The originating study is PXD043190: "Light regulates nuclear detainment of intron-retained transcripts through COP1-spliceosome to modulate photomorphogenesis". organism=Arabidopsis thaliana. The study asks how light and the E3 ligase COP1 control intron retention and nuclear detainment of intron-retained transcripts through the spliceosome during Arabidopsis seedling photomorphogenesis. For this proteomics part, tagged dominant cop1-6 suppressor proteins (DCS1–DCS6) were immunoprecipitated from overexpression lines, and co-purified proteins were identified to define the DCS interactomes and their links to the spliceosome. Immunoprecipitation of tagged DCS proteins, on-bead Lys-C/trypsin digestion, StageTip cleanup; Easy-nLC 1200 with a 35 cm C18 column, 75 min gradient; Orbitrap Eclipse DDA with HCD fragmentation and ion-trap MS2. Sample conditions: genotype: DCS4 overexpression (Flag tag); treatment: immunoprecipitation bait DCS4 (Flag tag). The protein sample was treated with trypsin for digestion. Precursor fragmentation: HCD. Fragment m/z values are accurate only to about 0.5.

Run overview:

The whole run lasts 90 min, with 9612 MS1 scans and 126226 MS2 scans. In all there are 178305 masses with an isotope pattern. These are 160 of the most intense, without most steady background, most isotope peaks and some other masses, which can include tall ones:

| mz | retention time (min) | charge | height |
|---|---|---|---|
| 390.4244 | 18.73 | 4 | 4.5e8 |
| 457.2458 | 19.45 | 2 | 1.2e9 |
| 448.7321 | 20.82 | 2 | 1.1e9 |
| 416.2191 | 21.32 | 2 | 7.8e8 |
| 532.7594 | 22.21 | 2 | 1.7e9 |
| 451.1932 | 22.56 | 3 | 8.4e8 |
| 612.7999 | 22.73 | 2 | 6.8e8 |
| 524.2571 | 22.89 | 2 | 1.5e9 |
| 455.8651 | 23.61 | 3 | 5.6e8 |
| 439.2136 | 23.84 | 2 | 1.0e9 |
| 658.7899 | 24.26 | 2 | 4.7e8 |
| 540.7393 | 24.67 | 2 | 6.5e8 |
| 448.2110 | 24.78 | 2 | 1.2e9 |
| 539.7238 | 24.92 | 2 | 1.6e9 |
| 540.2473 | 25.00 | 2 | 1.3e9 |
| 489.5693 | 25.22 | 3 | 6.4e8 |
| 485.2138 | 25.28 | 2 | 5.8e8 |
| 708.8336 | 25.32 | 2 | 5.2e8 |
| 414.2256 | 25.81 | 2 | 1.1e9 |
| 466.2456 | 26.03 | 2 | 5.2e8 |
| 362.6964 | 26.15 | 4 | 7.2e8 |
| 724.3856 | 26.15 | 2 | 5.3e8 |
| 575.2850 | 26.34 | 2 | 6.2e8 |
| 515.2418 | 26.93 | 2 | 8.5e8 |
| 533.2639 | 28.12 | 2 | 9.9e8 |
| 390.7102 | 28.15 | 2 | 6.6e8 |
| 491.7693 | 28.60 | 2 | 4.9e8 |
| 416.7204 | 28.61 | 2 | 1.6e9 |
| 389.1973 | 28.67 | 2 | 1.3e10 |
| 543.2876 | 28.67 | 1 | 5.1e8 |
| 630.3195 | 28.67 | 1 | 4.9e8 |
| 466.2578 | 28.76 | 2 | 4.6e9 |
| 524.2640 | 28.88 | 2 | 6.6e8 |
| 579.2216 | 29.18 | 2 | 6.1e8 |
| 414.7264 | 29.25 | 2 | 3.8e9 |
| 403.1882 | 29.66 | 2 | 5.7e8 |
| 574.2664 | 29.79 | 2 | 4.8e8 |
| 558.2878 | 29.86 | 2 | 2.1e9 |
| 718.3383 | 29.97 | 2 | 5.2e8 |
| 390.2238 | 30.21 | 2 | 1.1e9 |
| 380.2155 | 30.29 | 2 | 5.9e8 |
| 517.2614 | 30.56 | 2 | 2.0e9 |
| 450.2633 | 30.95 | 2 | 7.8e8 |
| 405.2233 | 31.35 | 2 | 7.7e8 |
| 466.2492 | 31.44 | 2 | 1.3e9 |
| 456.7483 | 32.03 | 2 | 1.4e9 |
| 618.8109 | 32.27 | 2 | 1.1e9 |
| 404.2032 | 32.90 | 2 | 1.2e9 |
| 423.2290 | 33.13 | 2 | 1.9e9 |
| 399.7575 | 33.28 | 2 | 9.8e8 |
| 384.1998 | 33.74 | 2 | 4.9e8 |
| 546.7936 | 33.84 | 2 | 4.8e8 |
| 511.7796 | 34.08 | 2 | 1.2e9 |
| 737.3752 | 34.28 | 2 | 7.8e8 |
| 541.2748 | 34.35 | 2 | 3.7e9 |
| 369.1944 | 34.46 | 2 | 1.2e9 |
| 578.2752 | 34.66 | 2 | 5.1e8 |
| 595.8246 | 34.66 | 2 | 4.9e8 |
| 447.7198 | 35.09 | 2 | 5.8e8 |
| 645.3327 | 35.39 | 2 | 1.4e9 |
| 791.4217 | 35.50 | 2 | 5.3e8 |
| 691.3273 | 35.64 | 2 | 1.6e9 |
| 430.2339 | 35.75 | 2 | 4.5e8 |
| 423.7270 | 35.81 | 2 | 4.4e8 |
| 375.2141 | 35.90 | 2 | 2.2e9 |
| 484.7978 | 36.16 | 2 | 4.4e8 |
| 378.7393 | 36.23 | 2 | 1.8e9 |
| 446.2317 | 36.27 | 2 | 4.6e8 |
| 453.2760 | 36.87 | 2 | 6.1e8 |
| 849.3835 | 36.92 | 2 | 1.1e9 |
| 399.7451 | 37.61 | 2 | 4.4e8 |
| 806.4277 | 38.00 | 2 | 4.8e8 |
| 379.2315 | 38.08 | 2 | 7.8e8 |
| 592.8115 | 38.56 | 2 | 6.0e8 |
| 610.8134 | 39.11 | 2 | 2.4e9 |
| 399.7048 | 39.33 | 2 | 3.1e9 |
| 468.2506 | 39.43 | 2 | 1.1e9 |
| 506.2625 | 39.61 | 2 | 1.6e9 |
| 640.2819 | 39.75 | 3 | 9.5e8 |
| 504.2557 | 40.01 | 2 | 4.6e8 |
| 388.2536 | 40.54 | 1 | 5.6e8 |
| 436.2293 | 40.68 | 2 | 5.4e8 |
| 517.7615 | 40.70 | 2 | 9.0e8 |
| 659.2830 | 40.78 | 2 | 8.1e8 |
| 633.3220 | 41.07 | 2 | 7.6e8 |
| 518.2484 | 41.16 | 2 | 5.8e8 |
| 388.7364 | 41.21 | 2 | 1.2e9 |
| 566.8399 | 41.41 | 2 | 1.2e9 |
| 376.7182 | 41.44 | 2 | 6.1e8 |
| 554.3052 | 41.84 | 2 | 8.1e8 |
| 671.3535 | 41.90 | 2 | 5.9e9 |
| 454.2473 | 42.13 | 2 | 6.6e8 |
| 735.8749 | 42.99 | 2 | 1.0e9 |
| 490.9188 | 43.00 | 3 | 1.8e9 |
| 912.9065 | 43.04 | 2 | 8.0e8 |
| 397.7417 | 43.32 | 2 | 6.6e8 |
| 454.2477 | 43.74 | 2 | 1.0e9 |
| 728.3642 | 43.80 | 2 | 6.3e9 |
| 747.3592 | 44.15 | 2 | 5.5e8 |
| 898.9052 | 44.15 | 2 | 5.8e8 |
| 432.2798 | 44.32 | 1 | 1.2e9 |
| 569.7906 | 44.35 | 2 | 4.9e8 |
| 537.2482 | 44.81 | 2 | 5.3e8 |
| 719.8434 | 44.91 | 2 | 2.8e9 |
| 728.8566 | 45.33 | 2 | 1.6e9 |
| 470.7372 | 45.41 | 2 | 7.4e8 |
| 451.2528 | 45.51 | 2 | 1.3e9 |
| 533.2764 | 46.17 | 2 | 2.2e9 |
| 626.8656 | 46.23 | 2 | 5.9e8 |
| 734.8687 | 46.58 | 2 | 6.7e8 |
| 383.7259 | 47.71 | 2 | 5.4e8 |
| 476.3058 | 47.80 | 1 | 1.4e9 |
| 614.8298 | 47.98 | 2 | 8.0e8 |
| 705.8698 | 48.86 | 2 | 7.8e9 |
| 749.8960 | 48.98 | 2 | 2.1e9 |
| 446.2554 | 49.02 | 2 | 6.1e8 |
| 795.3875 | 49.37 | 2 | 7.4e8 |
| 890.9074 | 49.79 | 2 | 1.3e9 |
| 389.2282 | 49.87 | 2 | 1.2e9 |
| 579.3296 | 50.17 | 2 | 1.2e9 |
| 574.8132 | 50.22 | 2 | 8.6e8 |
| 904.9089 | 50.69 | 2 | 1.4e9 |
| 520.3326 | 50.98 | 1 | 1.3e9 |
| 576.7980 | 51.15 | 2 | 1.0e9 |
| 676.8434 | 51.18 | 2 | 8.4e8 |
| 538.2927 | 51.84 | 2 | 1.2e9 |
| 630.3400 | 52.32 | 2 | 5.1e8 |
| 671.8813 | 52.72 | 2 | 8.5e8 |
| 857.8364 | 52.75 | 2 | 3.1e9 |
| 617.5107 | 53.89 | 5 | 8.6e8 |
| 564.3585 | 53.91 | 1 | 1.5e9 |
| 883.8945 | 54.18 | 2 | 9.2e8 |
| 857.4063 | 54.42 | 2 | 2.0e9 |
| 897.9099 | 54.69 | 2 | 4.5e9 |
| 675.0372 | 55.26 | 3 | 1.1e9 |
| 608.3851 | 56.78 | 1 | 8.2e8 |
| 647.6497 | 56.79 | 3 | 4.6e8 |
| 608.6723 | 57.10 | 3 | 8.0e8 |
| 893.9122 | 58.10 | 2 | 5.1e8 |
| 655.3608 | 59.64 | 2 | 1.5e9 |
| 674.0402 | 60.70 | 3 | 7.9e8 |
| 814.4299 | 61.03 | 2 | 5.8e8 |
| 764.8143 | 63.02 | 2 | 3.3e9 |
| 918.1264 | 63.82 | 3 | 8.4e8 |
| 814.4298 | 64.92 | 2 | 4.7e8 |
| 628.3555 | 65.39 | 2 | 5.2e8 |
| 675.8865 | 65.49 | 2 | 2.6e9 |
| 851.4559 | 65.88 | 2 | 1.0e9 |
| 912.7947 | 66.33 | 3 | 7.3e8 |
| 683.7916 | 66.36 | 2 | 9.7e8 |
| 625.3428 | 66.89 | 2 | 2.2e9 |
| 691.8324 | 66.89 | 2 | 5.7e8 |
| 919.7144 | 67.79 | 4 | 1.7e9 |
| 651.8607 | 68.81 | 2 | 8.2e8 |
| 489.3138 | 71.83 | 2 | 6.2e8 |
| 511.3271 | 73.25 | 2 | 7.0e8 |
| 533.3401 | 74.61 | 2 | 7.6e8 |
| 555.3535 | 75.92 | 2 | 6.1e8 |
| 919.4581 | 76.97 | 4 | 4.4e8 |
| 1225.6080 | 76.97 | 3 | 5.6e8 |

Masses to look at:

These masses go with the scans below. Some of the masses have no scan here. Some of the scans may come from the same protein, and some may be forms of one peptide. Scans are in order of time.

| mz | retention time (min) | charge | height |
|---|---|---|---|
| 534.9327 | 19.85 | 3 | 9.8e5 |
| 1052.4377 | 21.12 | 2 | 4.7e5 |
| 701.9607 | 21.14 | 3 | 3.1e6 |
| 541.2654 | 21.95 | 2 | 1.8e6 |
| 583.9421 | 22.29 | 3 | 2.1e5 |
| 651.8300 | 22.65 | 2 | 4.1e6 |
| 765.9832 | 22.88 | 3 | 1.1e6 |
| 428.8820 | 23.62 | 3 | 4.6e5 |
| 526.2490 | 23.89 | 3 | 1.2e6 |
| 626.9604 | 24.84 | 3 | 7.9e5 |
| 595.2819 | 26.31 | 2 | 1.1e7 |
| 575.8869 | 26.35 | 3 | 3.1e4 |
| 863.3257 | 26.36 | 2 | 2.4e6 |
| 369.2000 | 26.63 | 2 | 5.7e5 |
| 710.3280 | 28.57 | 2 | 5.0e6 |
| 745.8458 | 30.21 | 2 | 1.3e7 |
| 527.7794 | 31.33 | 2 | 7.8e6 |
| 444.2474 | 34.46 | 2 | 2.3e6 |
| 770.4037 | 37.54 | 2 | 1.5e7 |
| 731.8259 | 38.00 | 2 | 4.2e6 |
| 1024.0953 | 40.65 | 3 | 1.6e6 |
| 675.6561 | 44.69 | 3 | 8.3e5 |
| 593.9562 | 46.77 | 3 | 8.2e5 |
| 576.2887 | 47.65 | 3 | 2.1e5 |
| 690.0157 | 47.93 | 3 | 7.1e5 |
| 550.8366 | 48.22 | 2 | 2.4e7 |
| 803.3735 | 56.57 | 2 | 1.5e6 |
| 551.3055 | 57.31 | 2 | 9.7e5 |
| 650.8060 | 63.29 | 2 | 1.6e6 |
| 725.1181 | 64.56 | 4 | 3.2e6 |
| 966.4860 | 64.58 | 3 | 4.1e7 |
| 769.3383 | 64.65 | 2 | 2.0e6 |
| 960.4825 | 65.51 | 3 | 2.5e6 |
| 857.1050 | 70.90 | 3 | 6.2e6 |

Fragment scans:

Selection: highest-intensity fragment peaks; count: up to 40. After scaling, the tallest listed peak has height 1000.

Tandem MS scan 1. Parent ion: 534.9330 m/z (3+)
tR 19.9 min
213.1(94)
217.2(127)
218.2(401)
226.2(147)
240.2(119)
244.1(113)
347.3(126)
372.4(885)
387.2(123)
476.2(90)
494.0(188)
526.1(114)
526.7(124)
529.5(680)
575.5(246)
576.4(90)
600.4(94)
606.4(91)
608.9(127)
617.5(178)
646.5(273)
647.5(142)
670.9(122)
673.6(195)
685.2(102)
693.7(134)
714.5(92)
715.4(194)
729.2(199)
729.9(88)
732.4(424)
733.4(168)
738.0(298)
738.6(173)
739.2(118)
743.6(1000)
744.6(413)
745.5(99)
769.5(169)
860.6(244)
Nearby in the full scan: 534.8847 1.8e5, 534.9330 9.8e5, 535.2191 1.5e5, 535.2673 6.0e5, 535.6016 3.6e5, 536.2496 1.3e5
Peak annotations:
218.2 y2
347.3 y3
575.5 y5
646.5 y6
743.6 y7
372.4 y7^2+
494.0 y9^2+
608.9 y11^2+
673.6 y12^2+
738.0 y13^2+
617.5 b5
732.4 b6
860.6 b7
693.7 b12^2+
714.5 b6-H2O
729.2 b13^2+ or y13-H2O^2+
576.4 y5 M+1
647.5 y6 M+1
733.4 b6 M+1
744.6 y7 M+1
Peptide: KEETEDKPAVEEAK
Match confidence: 99%

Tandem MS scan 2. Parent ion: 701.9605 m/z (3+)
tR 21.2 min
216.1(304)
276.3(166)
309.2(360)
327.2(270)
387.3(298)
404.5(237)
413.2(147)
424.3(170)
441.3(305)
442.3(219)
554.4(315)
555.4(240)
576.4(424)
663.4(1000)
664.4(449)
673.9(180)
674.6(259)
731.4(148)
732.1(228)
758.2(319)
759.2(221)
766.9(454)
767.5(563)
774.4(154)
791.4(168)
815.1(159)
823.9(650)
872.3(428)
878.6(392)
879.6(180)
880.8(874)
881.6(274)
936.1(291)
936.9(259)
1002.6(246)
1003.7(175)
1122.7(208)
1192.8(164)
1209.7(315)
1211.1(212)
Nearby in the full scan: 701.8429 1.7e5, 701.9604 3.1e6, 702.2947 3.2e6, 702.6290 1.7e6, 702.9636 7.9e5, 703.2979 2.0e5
Peak annotations:
276.3 y2
404.5 y3
576.4 y5
663.4 y6
791.4 y7
878.6 y8
1122.7 y10
1209.7 y11
673.9 y12^2+
731.4 y13^2+
766.9 y14^2+
880.8 y16^2+
387.3 y3-NH3
774.4 y7-NH3
327.2 b3-H2O
441.3 b4-H2O
554.4 b5-H2O
758.2 y14-H2O^2+ or b7
664.4 y6 M+1
879.6 y8 M+1
Peptide: ESQNLADHSDESQSGDQEK
Match confidence: 99%

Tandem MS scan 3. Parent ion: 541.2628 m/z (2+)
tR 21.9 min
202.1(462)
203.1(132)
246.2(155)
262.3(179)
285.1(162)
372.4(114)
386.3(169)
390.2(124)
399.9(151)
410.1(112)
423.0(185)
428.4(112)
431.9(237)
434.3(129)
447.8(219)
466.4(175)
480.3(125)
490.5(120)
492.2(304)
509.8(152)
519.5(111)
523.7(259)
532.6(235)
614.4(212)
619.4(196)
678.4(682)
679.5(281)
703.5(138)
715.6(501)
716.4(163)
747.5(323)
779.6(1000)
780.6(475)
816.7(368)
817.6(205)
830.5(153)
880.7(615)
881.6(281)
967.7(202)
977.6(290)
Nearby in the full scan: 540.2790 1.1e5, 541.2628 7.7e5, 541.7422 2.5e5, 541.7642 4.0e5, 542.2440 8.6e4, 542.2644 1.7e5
Peak annotations:
246.2 y2
492.2 y4
678.4 y6
779.6 y7
880.7 y8
967.7 y9
202.1 b2
285.1 b3-H2O
386.3 b4-H2O
532.6 parent-H2O^2+
679.5 y6 M+1
780.6 y7 M+1
881.6 y8 M+1
Peptide: NSTTGEM[Oxidation]VVK
Match confidence: 99%

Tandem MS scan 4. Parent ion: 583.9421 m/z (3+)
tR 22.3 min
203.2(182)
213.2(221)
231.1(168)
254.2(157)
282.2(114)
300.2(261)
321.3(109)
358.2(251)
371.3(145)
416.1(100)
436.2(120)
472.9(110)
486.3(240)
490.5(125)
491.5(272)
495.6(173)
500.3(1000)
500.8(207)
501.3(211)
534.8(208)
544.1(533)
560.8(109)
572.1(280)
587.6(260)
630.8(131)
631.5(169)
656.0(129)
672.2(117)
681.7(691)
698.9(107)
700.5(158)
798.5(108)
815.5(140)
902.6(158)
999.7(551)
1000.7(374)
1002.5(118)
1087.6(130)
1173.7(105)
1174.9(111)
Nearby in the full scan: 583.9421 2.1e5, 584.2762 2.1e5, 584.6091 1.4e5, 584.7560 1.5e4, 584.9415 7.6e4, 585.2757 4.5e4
Peak annotations:
358.2 y4
486.3 y5
700.5 y7
815.5 y8
902.6 y9
999.7 y10
500.3 y10^2+
544.1 y11^2+
1173.7 y12
587.6 y12^2+
630.8 y13^2+
681.7 y14^2+
231.1 b2
490.5 b5
798.5 y8-NH3
491.5 y10-H2O^2+
213.2 b2-H2O
300.2 b3-H2O
371.3 b4-H2O
203.2 a2
1000.7 y10 M+1
Peptide: ETSATSSSPSDDVKPGGK
Match confidence: 99%

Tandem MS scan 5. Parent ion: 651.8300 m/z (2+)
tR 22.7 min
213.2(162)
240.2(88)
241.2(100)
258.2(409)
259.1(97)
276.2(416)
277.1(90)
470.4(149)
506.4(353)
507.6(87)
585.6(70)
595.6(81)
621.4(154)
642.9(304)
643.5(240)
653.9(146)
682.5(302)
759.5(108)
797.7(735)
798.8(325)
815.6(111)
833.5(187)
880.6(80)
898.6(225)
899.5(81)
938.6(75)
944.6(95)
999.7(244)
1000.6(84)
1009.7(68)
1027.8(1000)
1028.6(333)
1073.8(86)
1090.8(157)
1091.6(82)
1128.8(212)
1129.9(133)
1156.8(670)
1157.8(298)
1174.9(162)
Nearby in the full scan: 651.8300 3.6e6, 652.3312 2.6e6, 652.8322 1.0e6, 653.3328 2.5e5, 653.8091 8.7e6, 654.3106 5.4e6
Peak annotations:
276.2 y2
506.4 y4
621.4 y5
833.5 y7
1090.8 y9
595.6 y10^2+
213.2 b2
470.4 b4
682.5 b6
797.7 b7
898.6 b8
1027.8 b9
1156.8 b10
880.6 b8-H2O
1009.7 b9-H2O
642.9 parent-H2O^2+
798.8 b7 M+1
899.5 b8 M+1
1028.6 b9 M+1
1091.6 y9 M+1
1157.8 b10 M+1
Peptide: LVTRPDDTEEK
Match confidence: 99%

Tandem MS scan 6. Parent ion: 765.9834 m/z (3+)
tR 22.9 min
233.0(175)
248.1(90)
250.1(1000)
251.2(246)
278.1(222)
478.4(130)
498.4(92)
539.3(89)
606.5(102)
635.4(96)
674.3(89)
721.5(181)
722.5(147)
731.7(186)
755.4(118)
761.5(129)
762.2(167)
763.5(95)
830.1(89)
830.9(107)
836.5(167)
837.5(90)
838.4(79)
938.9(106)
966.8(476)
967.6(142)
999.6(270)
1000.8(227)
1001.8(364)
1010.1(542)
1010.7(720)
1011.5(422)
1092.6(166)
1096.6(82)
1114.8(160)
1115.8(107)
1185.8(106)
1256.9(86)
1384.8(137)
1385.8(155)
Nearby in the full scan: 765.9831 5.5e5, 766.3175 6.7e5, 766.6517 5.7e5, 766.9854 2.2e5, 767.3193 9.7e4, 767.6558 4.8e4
Peak annotations:
478.4 y4
606.5 y5
721.5 y6
836.5 y7
999.6 y8
1114.8 y9
1185.8 y10
1384.8 y13
761.5 y14^2+
830.1 y15^2+
966.8 y18^2+
1010.1 y19^2+
278.1 b2
1096.6 y9-H2O
250.1 a2
837.5 y7 M+1
1115.8 y9 M+1
Peptide: NYSGTDHHGAAADYDDQTETK
Match confidence: 99%

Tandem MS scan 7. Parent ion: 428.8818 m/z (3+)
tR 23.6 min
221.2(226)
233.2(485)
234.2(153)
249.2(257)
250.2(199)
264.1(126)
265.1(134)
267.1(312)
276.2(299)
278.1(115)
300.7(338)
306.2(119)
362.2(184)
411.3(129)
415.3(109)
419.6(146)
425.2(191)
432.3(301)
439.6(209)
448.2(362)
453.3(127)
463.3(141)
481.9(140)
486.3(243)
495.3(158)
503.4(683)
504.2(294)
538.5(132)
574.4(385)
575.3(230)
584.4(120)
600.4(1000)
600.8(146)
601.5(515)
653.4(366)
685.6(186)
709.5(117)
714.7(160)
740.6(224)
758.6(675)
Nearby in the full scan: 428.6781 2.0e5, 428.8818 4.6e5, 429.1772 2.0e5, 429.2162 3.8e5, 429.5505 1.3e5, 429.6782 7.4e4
Peak annotations:
432.3 y3
503.4 y4
600.4 y5
300.7 y5^2+
758.6 y7
448.2 y8^2+
264.1 b4^2+
584.4 b5
685.6 b6
415.3 y3-NH3
486.3 y4-NH3
233.2 a2
504.2 y4 M+1
Peptide: FIEHGTPAQRE
Match confidence: 99%

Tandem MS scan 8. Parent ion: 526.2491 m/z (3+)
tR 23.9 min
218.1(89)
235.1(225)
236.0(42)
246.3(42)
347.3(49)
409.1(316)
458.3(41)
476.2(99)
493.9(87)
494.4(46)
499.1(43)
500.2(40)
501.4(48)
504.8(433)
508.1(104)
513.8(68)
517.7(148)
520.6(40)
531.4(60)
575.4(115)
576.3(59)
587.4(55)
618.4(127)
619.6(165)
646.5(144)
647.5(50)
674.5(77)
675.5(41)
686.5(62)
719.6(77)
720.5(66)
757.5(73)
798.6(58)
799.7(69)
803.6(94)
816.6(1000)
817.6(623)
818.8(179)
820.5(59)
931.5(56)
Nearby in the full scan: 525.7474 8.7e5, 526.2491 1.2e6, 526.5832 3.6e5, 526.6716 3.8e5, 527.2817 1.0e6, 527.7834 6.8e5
Peak annotations:
218.1 y2
347.3 y3
476.2 y4
575.4 y5
646.5 y6
674.5 b6
803.6 b7
931.5 b8
757.5 y7-NH3
520.6 parent-H2O^3+
647.5 y6 M+1
675.5 b6 M+1
Peptide: KEETEGEQAVEEAK
Match confidence: 90%

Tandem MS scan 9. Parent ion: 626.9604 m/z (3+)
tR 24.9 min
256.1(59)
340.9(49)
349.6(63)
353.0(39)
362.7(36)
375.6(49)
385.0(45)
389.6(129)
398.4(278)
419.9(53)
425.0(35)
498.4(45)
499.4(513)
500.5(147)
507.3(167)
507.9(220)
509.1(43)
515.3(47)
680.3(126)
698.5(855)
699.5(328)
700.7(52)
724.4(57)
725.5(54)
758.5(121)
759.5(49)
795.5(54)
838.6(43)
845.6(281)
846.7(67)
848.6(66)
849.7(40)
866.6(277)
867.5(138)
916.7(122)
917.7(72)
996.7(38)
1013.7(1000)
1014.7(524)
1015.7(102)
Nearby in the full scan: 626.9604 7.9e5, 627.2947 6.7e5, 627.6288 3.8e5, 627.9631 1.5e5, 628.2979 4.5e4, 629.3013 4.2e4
Peak annotations:
499.4 y4
758.5 y7
845.6 y8
916.7 y9
1013.7 y10
507.3 y10^2+
698.5 b8
795.5 b9
398.4 b9^2+
866.6 b10
996.7 y10-NH3
498.4 y10-H2O^2+
389.6 b9-H2O^2+
848.6 b10-H2O
425.0 b10-H2O^2+
500.5 y4 M+1
699.5 b8 M+1
759.5 y7 M+1
846.7 y8 M+1
849.7 b10-H2O M+1
867.5 b10 M+1
917.7 y9 M+1
1014.7 y10 M+1
Peptide: AGSHSGSNPAPASGSDPINR
Match confidence: 90%

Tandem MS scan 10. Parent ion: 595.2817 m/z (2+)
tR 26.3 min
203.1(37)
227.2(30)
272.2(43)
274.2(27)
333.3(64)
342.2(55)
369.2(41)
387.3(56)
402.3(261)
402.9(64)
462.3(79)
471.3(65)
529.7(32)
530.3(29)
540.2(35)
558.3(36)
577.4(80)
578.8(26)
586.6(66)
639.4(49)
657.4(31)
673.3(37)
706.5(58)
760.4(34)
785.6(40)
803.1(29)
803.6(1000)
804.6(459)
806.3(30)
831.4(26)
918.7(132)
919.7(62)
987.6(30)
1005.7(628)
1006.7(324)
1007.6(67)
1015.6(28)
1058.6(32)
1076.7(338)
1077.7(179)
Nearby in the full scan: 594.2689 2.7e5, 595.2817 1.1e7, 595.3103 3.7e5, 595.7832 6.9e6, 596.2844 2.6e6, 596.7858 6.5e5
Peak annotations:
333.3 y3
462.3 y4
577.4 y5
706.5 y6
803.6 y7
402.3 y7^2+
918.7 y8
1005.7 y9
1076.7 y10
272.2 b3
387.3 b4
785.6 y7-H2O
987.6 y9-H2O
1058.6 y10-H2O
369.2 b4-H2O
1015.6 a10
586.6 parent-H2O^2+
804.6 y7 M+1
919.7 y8 M+1
1006.7 y9 M+1
1077.7 y10 M+1
Peptide: IASDPEDESVK
Match confidence: 99%

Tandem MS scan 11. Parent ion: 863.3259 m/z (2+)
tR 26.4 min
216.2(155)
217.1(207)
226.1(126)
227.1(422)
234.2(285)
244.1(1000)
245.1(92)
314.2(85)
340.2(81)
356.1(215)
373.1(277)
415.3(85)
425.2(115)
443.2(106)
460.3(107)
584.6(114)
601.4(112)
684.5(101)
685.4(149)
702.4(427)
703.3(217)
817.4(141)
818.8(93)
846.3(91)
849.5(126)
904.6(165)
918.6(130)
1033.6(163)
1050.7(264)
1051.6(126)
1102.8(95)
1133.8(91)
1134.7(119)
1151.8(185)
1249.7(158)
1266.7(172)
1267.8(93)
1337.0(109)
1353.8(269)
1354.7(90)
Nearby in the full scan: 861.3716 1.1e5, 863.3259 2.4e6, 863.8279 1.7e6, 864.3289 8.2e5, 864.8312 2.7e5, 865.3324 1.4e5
Peak annotations:
234.2 y2
702.4 y6
849.5 y7
425.2 y7^2+
1050.7 y9
1151.8 y10
1266.7 y11
1353.8 y12
244.1 b2
373.1 b3
460.3 b4
217.1 y2-NH3
684.5 y6-H2O
685.4 y6-NH3
226.1 b2-H2O
227.1 b2-NH3
356.1 b3-NH3
443.2 b4-NH3
216.2 a2 or y2-H2O
703.3 y6 M+1
1051.6 y9 M+1
1267.8 y11 M+1
1354.7 y12 M+1
Peptide: DQESDTSNFHDSETN
Match confidence: 99%

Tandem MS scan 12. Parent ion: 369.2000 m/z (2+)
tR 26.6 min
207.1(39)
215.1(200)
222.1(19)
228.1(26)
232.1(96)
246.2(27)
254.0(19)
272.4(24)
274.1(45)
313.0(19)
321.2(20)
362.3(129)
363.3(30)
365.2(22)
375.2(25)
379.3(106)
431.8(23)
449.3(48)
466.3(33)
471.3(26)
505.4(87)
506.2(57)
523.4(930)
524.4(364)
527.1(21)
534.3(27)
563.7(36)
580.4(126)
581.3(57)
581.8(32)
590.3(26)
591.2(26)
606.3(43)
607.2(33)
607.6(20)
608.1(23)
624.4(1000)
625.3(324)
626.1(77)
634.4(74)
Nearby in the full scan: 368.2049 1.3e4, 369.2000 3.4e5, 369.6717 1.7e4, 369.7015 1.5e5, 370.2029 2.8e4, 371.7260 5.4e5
Peak annotations:
232.1 y2
379.3 y3
466.3 y4
523.4 y5
624.4 y6
215.1 b2
272.4 b3
362.3 y3-NH3
449.3 y4-NH3
505.4 y5-H2O
606.3 y6-H2O
363.3 y3-NH3 M+1
524.4 y5 M+1
625.3 y6 M+1
Peptide: ITGSFGR
Match confidence: 99%

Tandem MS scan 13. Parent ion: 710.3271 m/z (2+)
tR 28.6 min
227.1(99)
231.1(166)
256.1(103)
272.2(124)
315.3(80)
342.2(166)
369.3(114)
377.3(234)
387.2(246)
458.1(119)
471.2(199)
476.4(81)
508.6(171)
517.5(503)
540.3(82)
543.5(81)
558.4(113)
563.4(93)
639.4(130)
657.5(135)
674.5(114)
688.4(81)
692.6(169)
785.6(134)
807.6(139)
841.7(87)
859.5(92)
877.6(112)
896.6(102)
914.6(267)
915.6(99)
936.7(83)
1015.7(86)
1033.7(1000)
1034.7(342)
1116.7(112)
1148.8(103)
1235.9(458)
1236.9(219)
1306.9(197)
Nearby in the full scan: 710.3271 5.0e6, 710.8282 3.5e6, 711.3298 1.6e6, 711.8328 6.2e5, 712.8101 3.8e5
Relative to scan 10, the neutral mass is about 230.09 Da heavier. The peaks in common include that scan's b3 and b4. Shifted by that mass: that scan's y3 to 563.4 (y5 here), y4 to 692.6 (y6 here), y5 to 807.6 (y7 here), y6 to 936.7 (y8 here), y7 to 1033.7 (y9 here).
Peak annotations:
377.3 y3
476.4 y4
563.4 y5
692.6 y6
807.6 y7
936.7 y8
1033.7 y9
517.5 y9^2+
1148.8 y10
1235.9 y11
1306.9 y12
272.2 b3
387.2 b4
674.5 y6-H2O
369.3 b4-H2O
1015.7 y9-H2O or a10
1034.7 y9 M+1
1236.9 y11 M+1
Peptide: IASDPEDESVKET
Match confidence: 99%

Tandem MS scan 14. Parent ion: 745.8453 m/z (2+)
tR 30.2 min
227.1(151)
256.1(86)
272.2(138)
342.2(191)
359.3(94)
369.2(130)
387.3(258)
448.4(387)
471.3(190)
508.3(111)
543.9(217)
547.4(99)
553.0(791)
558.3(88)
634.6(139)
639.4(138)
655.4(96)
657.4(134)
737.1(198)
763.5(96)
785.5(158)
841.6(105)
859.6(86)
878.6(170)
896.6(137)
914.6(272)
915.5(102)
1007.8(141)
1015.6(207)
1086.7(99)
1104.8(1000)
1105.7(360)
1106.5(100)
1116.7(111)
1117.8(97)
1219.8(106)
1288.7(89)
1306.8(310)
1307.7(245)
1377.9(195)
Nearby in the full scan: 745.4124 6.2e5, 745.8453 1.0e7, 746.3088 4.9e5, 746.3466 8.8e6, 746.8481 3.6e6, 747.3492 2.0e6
Relative to scan 13, the neutral mass is about 71.04 Da heavier. The peaks in common include that scan's b3 and b4. Moved by the same mass: that scan's y3 to 448.4 (y4 here), y4 to 547.4 (y5 here), y5 to 634.6 (y6 here), y6 to 763.5 (y7 here), y7 to 878.6 (y8 here).
Peak annotations:
448.4 y4
547.4 y5
634.6 y6
763.5 y7
878.6 y8
1007.8 y9
1104.8 y10
553.0 y10^2+
1219.8 y11
1306.8 y12
1377.9 y13
272.2 b3
387.3 b4
1086.7 y10-H2O
1288.7 y12-H2O
369.2 b4-H2O
359.3 a4
1015.6 a10
737.1 parent-H2O^2+
1105.7 y10 M+1
1307.7 y12 M+1
Peptide: IASDPEDESVKETA
Match confidence: 99%

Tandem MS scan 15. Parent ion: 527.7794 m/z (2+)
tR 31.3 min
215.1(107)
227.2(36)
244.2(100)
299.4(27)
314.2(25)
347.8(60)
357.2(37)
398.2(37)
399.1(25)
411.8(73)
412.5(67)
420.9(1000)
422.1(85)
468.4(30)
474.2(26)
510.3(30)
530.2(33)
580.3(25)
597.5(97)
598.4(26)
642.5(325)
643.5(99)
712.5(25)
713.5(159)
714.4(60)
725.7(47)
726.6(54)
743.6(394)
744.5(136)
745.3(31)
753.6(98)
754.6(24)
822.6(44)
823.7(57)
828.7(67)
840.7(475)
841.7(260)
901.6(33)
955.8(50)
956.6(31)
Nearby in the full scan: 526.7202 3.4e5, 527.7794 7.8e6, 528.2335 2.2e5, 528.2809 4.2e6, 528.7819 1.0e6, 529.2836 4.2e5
Peak annotations:
244.2 y2
642.5 y5
743.6 y6
840.7 y7
420.9 y7^2+
955.8 y8
215.1 b2
227.2 y2-NH3
725.7 y6-H2O
726.6 y6-NH3
822.6 y7-H2O
643.5 y5 M+1
744.5 y6 M+1
841.7 y7 M+1
956.6 y8 M+1
Peptide: VDPTLREPQ
Match confidence: 99%

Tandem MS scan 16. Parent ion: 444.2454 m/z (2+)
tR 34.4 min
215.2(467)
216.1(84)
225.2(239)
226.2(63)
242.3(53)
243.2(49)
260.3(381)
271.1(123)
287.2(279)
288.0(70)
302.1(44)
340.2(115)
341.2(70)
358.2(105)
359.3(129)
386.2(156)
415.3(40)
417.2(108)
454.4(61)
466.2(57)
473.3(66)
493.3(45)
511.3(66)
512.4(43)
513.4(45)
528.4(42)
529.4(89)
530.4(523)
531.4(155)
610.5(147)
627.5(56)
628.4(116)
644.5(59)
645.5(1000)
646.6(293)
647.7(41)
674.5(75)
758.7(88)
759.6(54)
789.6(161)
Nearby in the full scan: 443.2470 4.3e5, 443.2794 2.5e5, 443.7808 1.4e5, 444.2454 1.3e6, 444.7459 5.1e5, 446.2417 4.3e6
Peak annotations:
260.3 y2
359.3 y3
473.3 y4
530.4 y5
645.5 y6
758.7 y7
358.2 b3
415.3 b4
529.4 b5
628.4 b6
242.3 y2-H2O
513.4 y5-NH3
627.5 y6-H2O
225.2 b2-H2O
340.2 b3-H2O
511.3 b5-H2O
610.5 b6-H2O
215.2 a2
531.4 y5 M+1
646.6 y6 M+1
759.6 y7 M+1
Peptide: ELDGNVLK
Match confidence: 99%

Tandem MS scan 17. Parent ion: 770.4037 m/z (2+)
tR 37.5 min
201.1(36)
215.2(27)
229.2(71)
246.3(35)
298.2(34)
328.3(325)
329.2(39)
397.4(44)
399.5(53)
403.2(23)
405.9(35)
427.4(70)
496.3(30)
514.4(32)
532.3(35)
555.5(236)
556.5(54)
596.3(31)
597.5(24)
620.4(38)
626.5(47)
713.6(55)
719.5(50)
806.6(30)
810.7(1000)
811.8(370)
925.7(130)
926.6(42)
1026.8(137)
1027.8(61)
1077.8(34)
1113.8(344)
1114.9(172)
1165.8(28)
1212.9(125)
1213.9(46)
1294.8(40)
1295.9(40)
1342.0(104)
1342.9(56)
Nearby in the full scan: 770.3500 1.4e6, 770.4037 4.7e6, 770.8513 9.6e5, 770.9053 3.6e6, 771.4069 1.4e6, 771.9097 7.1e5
Peak annotations:
215.2 y2
555.5 y5
626.5 y6
713.6 y7
810.7 y8
405.9 y8^2+
925.7 y9
1026.8 y10
1113.8 y11
1212.9 y12
1342.0 y13
328.3 b3
427.4 b4
496.3 b5-H2O
399.5 a4
556.5 y5 M+1
811.8 y8 M+1
926.6 y9 M+1
1027.8 y10 M+1
1114.9 y11 M+1
1213.9 y12 M+1
1342.9 y13 M+1
Peptide: VVEVSTDPSAPSRPV
Match confidence: 99%

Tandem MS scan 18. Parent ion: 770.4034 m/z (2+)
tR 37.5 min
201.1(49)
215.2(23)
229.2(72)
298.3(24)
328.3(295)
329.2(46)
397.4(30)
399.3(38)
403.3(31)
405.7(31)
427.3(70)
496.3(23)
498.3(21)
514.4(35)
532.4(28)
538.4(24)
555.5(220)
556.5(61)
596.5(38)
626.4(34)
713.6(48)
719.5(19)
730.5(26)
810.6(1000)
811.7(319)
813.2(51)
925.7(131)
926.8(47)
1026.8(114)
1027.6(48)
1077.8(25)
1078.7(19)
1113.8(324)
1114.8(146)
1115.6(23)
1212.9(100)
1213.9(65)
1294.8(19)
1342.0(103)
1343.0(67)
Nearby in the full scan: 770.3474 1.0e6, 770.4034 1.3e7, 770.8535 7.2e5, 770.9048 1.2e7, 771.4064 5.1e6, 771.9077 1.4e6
Same precursor as scan 17 and at about the same time. Recurring here: that scan's y6, y7, y8, y9, y10, y11, y12 and y13.
Peak annotations:
215.2 y2
555.5 y5
626.4 y6
713.6 y7
810.6 y8
925.7 y9
1026.8 y10
1113.8 y11
1212.9 y12
1342.0 y13
328.3 b3
427.3 b4
514.4 b5
730.5 b7
538.4 y5-NH3
496.3 b5-H2O
399.3 a4
556.5 y5 M+1
811.7 y8 M+1
926.8 y9 M+1
1027.6 y10 M+1
1114.8 y11 M+1
1213.9 y12 M+1
1343.0 y13 M+1
Peptide: VVEVSTDPSAPSRPV
Match confidence: 99%

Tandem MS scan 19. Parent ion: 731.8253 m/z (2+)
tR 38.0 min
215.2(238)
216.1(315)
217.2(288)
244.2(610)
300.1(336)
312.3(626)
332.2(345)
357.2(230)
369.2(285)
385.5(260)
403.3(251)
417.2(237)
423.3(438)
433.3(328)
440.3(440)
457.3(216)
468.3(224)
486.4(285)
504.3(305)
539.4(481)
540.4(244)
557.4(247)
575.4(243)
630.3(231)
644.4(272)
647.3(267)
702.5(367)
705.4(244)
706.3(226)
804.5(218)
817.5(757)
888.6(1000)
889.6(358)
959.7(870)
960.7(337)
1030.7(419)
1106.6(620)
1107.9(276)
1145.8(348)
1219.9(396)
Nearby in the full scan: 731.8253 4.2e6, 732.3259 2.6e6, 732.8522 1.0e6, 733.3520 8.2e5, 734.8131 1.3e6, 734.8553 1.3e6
Peak annotations:
312.3 y3
440.3 y4
539.4 y5
702.5 y6
817.5 y7
888.6 y8
959.7 y9
1030.7 y10
433.3 b4
504.3 b5
575.4 b6
423.3 y4-NH3
300.1 b3-H2O
486.4 b5-H2O
557.4 b6-H2O
889.6 y8 M+1
960.7 y9 M+1
Peptide: TSEDAAADYVQGVH
Match confidence: 99%

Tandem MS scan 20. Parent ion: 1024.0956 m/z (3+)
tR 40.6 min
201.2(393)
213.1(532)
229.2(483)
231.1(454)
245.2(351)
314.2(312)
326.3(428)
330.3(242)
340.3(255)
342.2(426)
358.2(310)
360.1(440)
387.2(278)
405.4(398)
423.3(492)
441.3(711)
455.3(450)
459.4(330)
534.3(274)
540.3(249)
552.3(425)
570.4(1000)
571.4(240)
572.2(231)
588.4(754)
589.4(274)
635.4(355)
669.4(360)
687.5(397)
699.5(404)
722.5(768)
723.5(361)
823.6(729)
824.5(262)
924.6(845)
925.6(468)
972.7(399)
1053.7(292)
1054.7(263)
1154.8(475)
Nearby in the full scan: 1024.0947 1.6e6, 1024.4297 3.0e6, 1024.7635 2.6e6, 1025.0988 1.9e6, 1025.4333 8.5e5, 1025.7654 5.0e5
Peak annotations:
405.4 y3
534.3 y4
635.4 y5
722.5 y6
823.6 y7
924.6 y8
1053.7 y9
1154.8 y10
229.2 b2
358.2 b3
459.4 b4
588.4 b5
687.5 b6
340.3 b3-H2O
441.3 b4-H2O
570.4 b5-H2O
330.3 a3
571.4 b5-H2O M+1
589.4 b5 M+1
723.5 y6 M+1
824.5 y7 M+1
925.6 y8 M+1
Peptide: EVETEVPVEEDESADEETETTSTEEEK
Match confidence: 99%

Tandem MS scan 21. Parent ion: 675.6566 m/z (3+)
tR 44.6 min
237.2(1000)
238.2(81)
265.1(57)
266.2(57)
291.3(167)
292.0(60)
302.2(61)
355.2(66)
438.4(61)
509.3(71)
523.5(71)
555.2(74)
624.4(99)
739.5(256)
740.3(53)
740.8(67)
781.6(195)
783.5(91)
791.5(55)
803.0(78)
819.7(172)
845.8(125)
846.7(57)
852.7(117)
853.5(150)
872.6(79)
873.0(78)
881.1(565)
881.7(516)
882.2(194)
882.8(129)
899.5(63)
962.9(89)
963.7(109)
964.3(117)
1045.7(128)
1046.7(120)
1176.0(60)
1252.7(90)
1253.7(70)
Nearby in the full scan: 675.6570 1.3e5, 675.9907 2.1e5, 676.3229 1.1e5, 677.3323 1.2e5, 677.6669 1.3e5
Peak annotations:
291.3 y3
438.4 y4
509.3 y5
624.4 y6
739.5 y7
852.7 y8
845.8 y15^2+
881.1 y16^2+
962.9 y17^2+
265.1 b2
819.7 b7
1045.7 b9
523.5 b9^2+
899.5 b8-NH3
237.2 a2
791.5 a7
740.3 y7 M+1
Peptide: TYAERPTPEQIDDAFSGK
Match confidence: 99%

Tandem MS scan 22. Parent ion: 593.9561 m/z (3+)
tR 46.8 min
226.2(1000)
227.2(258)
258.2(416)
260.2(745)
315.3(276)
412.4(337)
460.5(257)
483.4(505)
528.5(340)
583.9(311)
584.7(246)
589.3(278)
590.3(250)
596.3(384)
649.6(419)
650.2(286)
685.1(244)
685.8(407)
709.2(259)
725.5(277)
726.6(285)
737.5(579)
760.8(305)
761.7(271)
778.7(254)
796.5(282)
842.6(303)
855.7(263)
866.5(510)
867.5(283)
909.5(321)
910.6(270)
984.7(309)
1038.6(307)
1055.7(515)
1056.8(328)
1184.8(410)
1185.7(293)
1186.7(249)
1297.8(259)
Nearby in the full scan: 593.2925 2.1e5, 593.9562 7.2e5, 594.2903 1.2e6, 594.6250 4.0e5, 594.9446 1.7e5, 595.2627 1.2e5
Peak annotations:
260.2 y2
460.5 y4
589.3 y5
726.6 y6
855.7 y7
984.7 y8
1055.7 y9
1184.8 y10
1297.8 y11
649.6 y11^2+
685.1 y12^2+
226.2 b3
412.4 b4
483.4 b5
725.5 b7
796.5 b8
760.8 b14^2+
596.3 b11^2+ or b6
1056.8 y9 M+1
1185.7 y10 M+1
Peptide: PGAWALEAEEHEAELK
Match confidence: 99%

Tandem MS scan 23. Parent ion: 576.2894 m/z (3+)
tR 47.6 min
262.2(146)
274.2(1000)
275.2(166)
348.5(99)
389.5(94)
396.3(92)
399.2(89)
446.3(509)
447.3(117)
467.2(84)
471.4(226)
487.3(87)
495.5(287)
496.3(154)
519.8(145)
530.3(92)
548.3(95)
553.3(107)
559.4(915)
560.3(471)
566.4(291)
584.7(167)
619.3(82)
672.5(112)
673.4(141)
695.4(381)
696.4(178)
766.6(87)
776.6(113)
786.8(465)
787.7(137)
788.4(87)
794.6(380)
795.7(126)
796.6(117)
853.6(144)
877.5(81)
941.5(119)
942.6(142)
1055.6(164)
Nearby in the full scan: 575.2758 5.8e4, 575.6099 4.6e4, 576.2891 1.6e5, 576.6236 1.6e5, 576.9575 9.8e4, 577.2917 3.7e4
Peak annotations:
274.2 y2
446.3 y4
559.4 y5
672.5 y6
786.8 y7
396.3 b4
495.5 b5
566.4 b6
695.4 b7
348.5 b7^2+
794.6 b8
941.5 b9
471.4 b9^2+
1055.6 b10
548.3 b6-H2O
389.5 y3 or b8-NH3^2+
447.3 y4 M+1
696.4 b7 M+1
787.7 y7 M+1
795.7 b8 M+1
Peptide: SGHNVAEVM[Oxidation]NLIGDVR
Match confidence: 99%

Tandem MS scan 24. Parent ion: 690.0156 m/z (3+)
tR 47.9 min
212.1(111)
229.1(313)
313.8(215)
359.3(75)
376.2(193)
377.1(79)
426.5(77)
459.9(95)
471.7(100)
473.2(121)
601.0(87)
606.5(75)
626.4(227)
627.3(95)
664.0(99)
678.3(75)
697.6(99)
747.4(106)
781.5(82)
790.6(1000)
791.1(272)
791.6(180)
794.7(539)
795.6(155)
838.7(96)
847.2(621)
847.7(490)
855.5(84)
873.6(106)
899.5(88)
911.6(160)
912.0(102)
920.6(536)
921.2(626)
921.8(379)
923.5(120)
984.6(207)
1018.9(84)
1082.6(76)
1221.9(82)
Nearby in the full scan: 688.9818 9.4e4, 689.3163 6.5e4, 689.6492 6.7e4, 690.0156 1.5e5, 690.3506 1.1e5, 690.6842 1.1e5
Peak annotations:
626.4 y5
313.8 y5^2+
697.6 y6
794.7 y7
1221.9 y12
790.6 y15^2+
847.2 y16^2+
920.6 y17^2+
229.1 b2
376.2 b3
473.2 b8^2+
781.5 y15-H2O^2+
911.6 y17-H2O^2+
212.1 b2-NH3
359.3 b3-NH3
627.3 y5 M+1
795.6 y7 M+1
Peptide: NNFISDRPATGTPAPWAPR
Match confidence: 90%

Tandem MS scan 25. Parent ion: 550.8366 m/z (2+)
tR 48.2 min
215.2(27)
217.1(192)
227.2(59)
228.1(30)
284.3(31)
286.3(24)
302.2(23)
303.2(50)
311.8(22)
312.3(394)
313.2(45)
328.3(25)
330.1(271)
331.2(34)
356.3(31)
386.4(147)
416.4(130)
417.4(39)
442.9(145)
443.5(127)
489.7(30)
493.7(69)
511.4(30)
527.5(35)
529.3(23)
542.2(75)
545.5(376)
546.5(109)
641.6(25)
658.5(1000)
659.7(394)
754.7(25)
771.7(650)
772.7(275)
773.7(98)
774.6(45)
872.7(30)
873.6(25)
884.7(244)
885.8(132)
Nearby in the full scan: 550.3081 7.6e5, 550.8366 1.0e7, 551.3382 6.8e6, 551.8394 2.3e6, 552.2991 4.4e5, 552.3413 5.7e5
Peak annotations:
545.5 y4
658.5 y5
771.7 y6
386.4 y6^2+
884.7 y7
442.9 y7^2+
217.1 b2
330.1 b3
443.5 b4
286.3 y2-H2O
527.5 y4-H2O
754.7 y6-NH3
312.3 b3-H2O
302.2 a3
546.5 y4 M+1
659.7 y5 M+1
772.7 y6 M+1
885.8 y7 M+1
Peptide: SELIIIKER
Match confidence: 75%

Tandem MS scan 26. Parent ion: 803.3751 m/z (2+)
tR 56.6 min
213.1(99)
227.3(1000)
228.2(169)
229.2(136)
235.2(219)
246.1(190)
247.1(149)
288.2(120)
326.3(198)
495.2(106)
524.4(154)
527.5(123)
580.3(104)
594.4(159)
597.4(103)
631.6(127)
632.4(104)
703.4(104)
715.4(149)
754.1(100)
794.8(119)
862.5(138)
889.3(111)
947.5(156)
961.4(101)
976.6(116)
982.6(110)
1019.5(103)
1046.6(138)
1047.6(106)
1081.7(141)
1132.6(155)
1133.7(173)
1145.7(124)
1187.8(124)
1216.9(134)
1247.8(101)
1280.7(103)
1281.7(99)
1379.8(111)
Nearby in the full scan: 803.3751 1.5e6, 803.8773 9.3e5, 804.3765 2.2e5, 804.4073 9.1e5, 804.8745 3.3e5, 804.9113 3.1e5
Peak annotations:
235.2 y2
703.4 y6
889.3 y8
1133.7 y10
1280.7 y11
1379.8 y12
227.3 b2
326.3 b3
1187.8 b10
594.4 b10^2+
288.2 y3-H2O
1281.7 y11 M+1
Peptide: ILVFDEADHM[Oxidation]LATD
Match confidence: 99%

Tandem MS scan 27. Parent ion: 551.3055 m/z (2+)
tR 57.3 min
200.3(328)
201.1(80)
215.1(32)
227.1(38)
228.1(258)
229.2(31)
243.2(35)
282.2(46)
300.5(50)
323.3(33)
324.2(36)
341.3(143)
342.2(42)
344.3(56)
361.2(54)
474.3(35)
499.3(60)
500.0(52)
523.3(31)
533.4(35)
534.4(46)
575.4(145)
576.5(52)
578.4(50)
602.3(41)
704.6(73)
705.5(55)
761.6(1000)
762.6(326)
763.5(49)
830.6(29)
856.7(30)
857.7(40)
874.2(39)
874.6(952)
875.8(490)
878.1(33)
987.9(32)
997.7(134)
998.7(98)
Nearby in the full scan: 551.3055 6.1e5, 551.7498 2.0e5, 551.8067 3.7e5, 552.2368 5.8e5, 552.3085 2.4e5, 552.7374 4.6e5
Peak annotations:
361.2 y2
474.3 y3
575.4 y4
704.6 y5
761.6 y6
874.6 y7
228.1 b2
341.3 b3
856.7 y7-H2O
323.3 b3-H2O
324.2 b3-NH3
200.3 a2
499.3 a5
576.5 y4 M+1
762.6 y6 M+1
875.8 y7 M+1
Peptide: NLLGETIWR
Match confidence: 99%

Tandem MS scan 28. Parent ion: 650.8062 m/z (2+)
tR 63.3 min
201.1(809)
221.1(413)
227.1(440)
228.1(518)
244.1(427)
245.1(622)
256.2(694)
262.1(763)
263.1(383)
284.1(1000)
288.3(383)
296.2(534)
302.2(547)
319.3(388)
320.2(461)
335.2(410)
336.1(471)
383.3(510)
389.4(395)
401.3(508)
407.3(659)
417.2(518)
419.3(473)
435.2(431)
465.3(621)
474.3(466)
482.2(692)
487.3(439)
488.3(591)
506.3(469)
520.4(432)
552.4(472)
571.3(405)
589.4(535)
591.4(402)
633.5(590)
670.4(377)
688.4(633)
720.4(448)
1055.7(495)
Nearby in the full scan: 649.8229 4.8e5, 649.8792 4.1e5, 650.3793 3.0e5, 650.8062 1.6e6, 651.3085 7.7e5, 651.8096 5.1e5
Peak annotations:
262.1 y2
319.3 y3
482.2 y4
201.1 b2
401.3 b4
720.4 b7
296.2 b3-H2O
383.3 b4-H2O
Peptide: ISISFGDVYGNE
Match confidence: 99%

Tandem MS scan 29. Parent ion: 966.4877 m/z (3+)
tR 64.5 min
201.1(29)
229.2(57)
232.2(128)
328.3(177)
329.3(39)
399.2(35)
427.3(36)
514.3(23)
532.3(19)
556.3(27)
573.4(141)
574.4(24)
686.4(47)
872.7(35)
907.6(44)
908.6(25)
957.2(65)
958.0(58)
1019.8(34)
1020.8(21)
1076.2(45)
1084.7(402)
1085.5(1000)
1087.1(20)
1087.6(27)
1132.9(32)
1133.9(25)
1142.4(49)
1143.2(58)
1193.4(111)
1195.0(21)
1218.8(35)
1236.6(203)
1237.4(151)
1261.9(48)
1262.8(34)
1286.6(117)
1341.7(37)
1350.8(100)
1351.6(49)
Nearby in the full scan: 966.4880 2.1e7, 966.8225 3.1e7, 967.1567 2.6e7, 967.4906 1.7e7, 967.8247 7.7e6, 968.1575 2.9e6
Relative to scan 17, this peptide measures about 1357.65 Da heavier. The peaks in common include that scan's b3 and b4. Moved by the same mass, divided by the ion's charge: that scan's y8^2+ to 1084.7 (y20^2+ here).
Peak annotations:
232.2 y2
573.4 y5
686.4 y6
872.7 y8
1019.8 y9
1261.9 y11
957.2 y17^2+
1084.7 y20^2+
1142.4 y21^2+
1236.6 y23^2+
328.3 b3
427.3 b4
514.3 b5
556.3 y5-NH3
574.4 y5 M+1
1020.8 y9 M+1
1262.8 y11 M+1
Peptide: VVEVSTDPSAPSRPVDELFSVIPEDGR
Match confidence: 98%

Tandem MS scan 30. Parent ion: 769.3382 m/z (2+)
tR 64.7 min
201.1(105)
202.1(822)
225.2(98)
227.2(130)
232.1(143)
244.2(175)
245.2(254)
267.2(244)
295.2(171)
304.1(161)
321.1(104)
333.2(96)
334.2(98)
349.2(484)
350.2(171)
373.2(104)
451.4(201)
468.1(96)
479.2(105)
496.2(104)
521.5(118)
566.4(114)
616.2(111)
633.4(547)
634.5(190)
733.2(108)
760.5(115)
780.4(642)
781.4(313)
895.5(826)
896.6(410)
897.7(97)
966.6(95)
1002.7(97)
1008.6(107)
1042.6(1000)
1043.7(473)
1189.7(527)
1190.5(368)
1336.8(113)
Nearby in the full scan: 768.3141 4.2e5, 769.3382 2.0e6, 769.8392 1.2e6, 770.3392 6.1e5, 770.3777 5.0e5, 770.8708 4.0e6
Peak annotations:
232.1 y2
633.4 y6
780.4 y7
895.5 y8
1042.6 y9
1189.7 y10
1336.8 y11
202.1 b2
349.2 b3
496.2 b4
479.2 b4-NH3
321.1 a3
760.5 parent-H2O^2+
634.5 y6 M+1
781.4 y7 M+1
896.6 y8 M+1
1043.7 y9 M+1
1190.5 y10 M+1
Peptide: SNFFFDFGNTEGR
Match confidence: 99%

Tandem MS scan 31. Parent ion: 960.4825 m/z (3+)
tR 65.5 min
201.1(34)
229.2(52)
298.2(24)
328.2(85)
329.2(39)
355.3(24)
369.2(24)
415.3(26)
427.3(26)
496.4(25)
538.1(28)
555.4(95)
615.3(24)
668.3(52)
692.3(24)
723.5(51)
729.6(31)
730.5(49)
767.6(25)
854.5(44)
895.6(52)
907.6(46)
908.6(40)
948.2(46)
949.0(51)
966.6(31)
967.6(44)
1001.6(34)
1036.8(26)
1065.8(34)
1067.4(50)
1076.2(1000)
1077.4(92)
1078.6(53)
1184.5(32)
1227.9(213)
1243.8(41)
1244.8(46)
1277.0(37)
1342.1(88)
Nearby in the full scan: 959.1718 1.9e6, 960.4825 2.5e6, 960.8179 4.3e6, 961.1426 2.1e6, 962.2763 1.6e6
Compared with scan 29, the neutral mass is about 18.02 Da lighter. The peaks in common include scan 29's b3 and b4. Moved by the same mass: that scan's y5 to 555.4, y6 to 668.3, y8 to 854.5, y9 to 1001.6, y11 to 1243.8.
Peak annotations:
555.4 y5
668.3 y6
767.6 y7
854.5 y8
1001.6 y9
1243.8 y11
729.6 y13^2+
948.2 y17^2+
328.2 b3
427.3 b4
615.3 b6
730.5 b7
496.4 b5-H2O
967.6 b10-H2O
Peptide: VVEVSTDPSAPSRPVDELFSVIPED[Dehydrated]GR
Match confidence: 75%
Other possibilities: VVEVSTDPSAPSRPVDELFSVIPE[Dehydrated]DGR 10%
The peaks do not settle the modification site.

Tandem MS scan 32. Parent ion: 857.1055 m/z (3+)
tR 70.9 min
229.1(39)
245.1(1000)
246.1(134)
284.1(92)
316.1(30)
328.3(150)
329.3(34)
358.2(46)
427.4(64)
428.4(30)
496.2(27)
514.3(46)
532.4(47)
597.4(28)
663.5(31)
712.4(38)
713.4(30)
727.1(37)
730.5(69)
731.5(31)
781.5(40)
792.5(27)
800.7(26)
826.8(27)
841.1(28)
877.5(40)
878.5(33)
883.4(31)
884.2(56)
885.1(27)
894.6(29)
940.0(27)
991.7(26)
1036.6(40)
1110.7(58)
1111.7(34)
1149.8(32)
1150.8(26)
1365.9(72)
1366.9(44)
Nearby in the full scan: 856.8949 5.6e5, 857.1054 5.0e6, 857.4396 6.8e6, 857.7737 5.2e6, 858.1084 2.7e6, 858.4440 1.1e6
Compared with scan 29, this peptide measures about 328.15 Da lighter. Recurring here: that scan's b3 and b5. Moved by the same mass: scan 29's y5 to 245.1 (y2 here), y6 to 358.2 (y3 here).
Peak annotations:
245.1 y2
358.2 y3
328.3 b3
514.3 b5
730.5 b7
663.5 b13^2+
883.4 b17^2+
940.0 b18^2+
597.4 b6-H2O
731.5 b7 M+1
Peptide: VVEVSTDPSAPSRPVDELFSVIPE
Match confidence: 90%

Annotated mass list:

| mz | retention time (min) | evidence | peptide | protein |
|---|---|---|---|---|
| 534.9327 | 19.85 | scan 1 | KEETEDKPAVEEAK | EIF4B3 |
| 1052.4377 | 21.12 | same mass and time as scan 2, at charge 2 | ESQNLADHSDESQSGDQEK | BCHC2 |
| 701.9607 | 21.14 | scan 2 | ESQNLADHSDESQSGDQEK | BCHC2 |
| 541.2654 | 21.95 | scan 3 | NSTTGEM[Oxidation]VVK | ERF1-2 |
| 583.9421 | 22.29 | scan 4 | ETSATSSSPSDDVKPGGK | PYRD |
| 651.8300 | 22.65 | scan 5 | LVTRPDDTEEK | At5g35170 |
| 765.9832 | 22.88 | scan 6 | NYSGTDHHGAAADYDDQTETK | BCHC2 |
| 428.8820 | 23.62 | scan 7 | FIEHGTPAQRE | APUM5 |
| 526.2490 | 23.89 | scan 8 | KEETEGEQAVEEAK | EIF4B3 |
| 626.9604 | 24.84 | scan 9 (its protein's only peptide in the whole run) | AGSHSGSNPAPASGSDPINR | Uncharacterized protein (Q9FLB8) (rests on one peptide) |
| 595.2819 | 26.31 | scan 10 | IASDPEDESVK | HSP90-7 |
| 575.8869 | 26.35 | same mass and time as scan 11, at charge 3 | DQESDTSNFHDSETN | ERF1-2 |
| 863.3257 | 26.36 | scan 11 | DQESDTSNFHDSETN | ERF1-2 |
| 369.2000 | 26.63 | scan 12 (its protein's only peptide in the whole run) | ITGSFGR | glycerophosphodiester phosphodiesterase (A0A7G2E4L5) (rests on one peptide) |
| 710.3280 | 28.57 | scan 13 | IASDPEDESVKET | HSP90-7 |
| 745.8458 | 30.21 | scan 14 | IASDPEDESVKETA | HSP90-7 |
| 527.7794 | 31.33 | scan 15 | VDPTLREPQ | RH38 |
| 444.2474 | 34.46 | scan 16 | ELDGNVLK | APUM5 |
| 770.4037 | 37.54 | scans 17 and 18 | VVEVSTDPSAPSRPV | PTAC16 |
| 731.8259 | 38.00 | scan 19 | TSEDAAADYVQGVH | PYRD |
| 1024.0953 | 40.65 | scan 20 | EVETEVPVEEDESADEETETTSTEEEK | HSP90-7 |
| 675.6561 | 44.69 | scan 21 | TYAERPTPEQIDDAFSGK | At5g35170 |
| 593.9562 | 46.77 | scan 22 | PGAWALEAEEHEAELK | EIF4B3 |
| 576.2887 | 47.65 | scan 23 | SGHNVAEVM[Oxidation]NLIGDVR | PRS1 |
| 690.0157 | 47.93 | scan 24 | NNFISDRPATGTPAPWAPR | NUP133 |
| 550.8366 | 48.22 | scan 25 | SELIIIKER (uncertain) | - |
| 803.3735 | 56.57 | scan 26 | ILVFDEADHM[Oxidation]LATD | RH38 |
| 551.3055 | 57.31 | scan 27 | NLLGETIWR | PRS1 (or a close relative) |
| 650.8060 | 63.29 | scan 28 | ISISFGDVYGNE | ATS3A |
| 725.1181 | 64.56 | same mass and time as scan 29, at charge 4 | VVEVSTDPSAPSRPVDELFSVIPEDGR | PTAC16 |
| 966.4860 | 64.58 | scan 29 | VVEVSTDPSAPSRPVDELFSVIPEDGR | PTAC16 |
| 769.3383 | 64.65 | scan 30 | SNFFFDFGNTEGR | BCHC2 (or a close relative) |
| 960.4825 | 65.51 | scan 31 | VVEVSTDPSAPSRPVDELFSVIPED[Dehydrated]GR (site uncertain) | PTAC16 |
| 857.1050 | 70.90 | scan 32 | VVEVSTDPSAPSRPVDELFSVIPE | PTAC16 |

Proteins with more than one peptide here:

- Scans 1, 8 and 22: 3 peptides of Eukaryotic translation initiation factor 4B3 (EIF4B3, Q9SZP8). These scans cover residues 12-27 and 403-430 of its 452 residues.
- Scans 2, 6 and 30: 3 peptides of BEACH domain-containing protein C2 (BCHC2, F4IG73). These scans cover residues 2038-2058, 2190-2208 and 2240-2252 of its 3001 residues. 1 of the peptides could also come from a close relative.
- Scans 3 and 11: 2 peptides of Eukaryotic peptide chain release factor subunit 1-2 (ERF1-2, Q9LPV8). These scans cover residues 334-343 and 348-362 of its 434 residues.
- Scans 4 and 19: 2 peptides of Dihydroorotate dehydrogenase (quinone), mitochondrial (PYRD, P32746). These scans cover residues 217-234 and 249-262 of its 460 residues.
- Scans 5 and 21: 2 peptides of Adenylate kinase 5, chloroplastic (At5g35170, Q8VYL1). These scans cover residues 229-239 and 551-568 of its 588 residues.
- Scans 7 and 16: 2 peptides of Pumilio homolog 5 (APUM5, Q9LJX4). These scans cover residues 685-695 and 736-743 of its 961 residues.
- Scans 10, 13, 14 and 20: 4 peptides of Endoplasmin homolog (HSP90-7, Q9STX5). These scans cover residues 287-313 and 724-737 of its 823 residues.
- Scans 15 and 26: 2 peptides of DEAD-box ATP-dependent RNA helicase 38 (RH38, Q93ZG7). These scans cover residues 156-164 and 241-254 of its 496 residues.
- Scans 17, 18, 29, 31 and 32: 3 peptides of Protein PLASTID TRANSCRIPTIONALLY ACTIVE 16, chloroplastic (PTAC16, Q9STF2). These scans cover residues 319-345 of its 510 residues.
- Scans 23 and 27: 2 peptides of Ribose-phosphate pyrophosphokinase 1, chloroplastic (PRS1, Q42581). These scans cover residues 287-302 and 383-391 of its 403 residues. 1 of the peptides could also come from a close relative.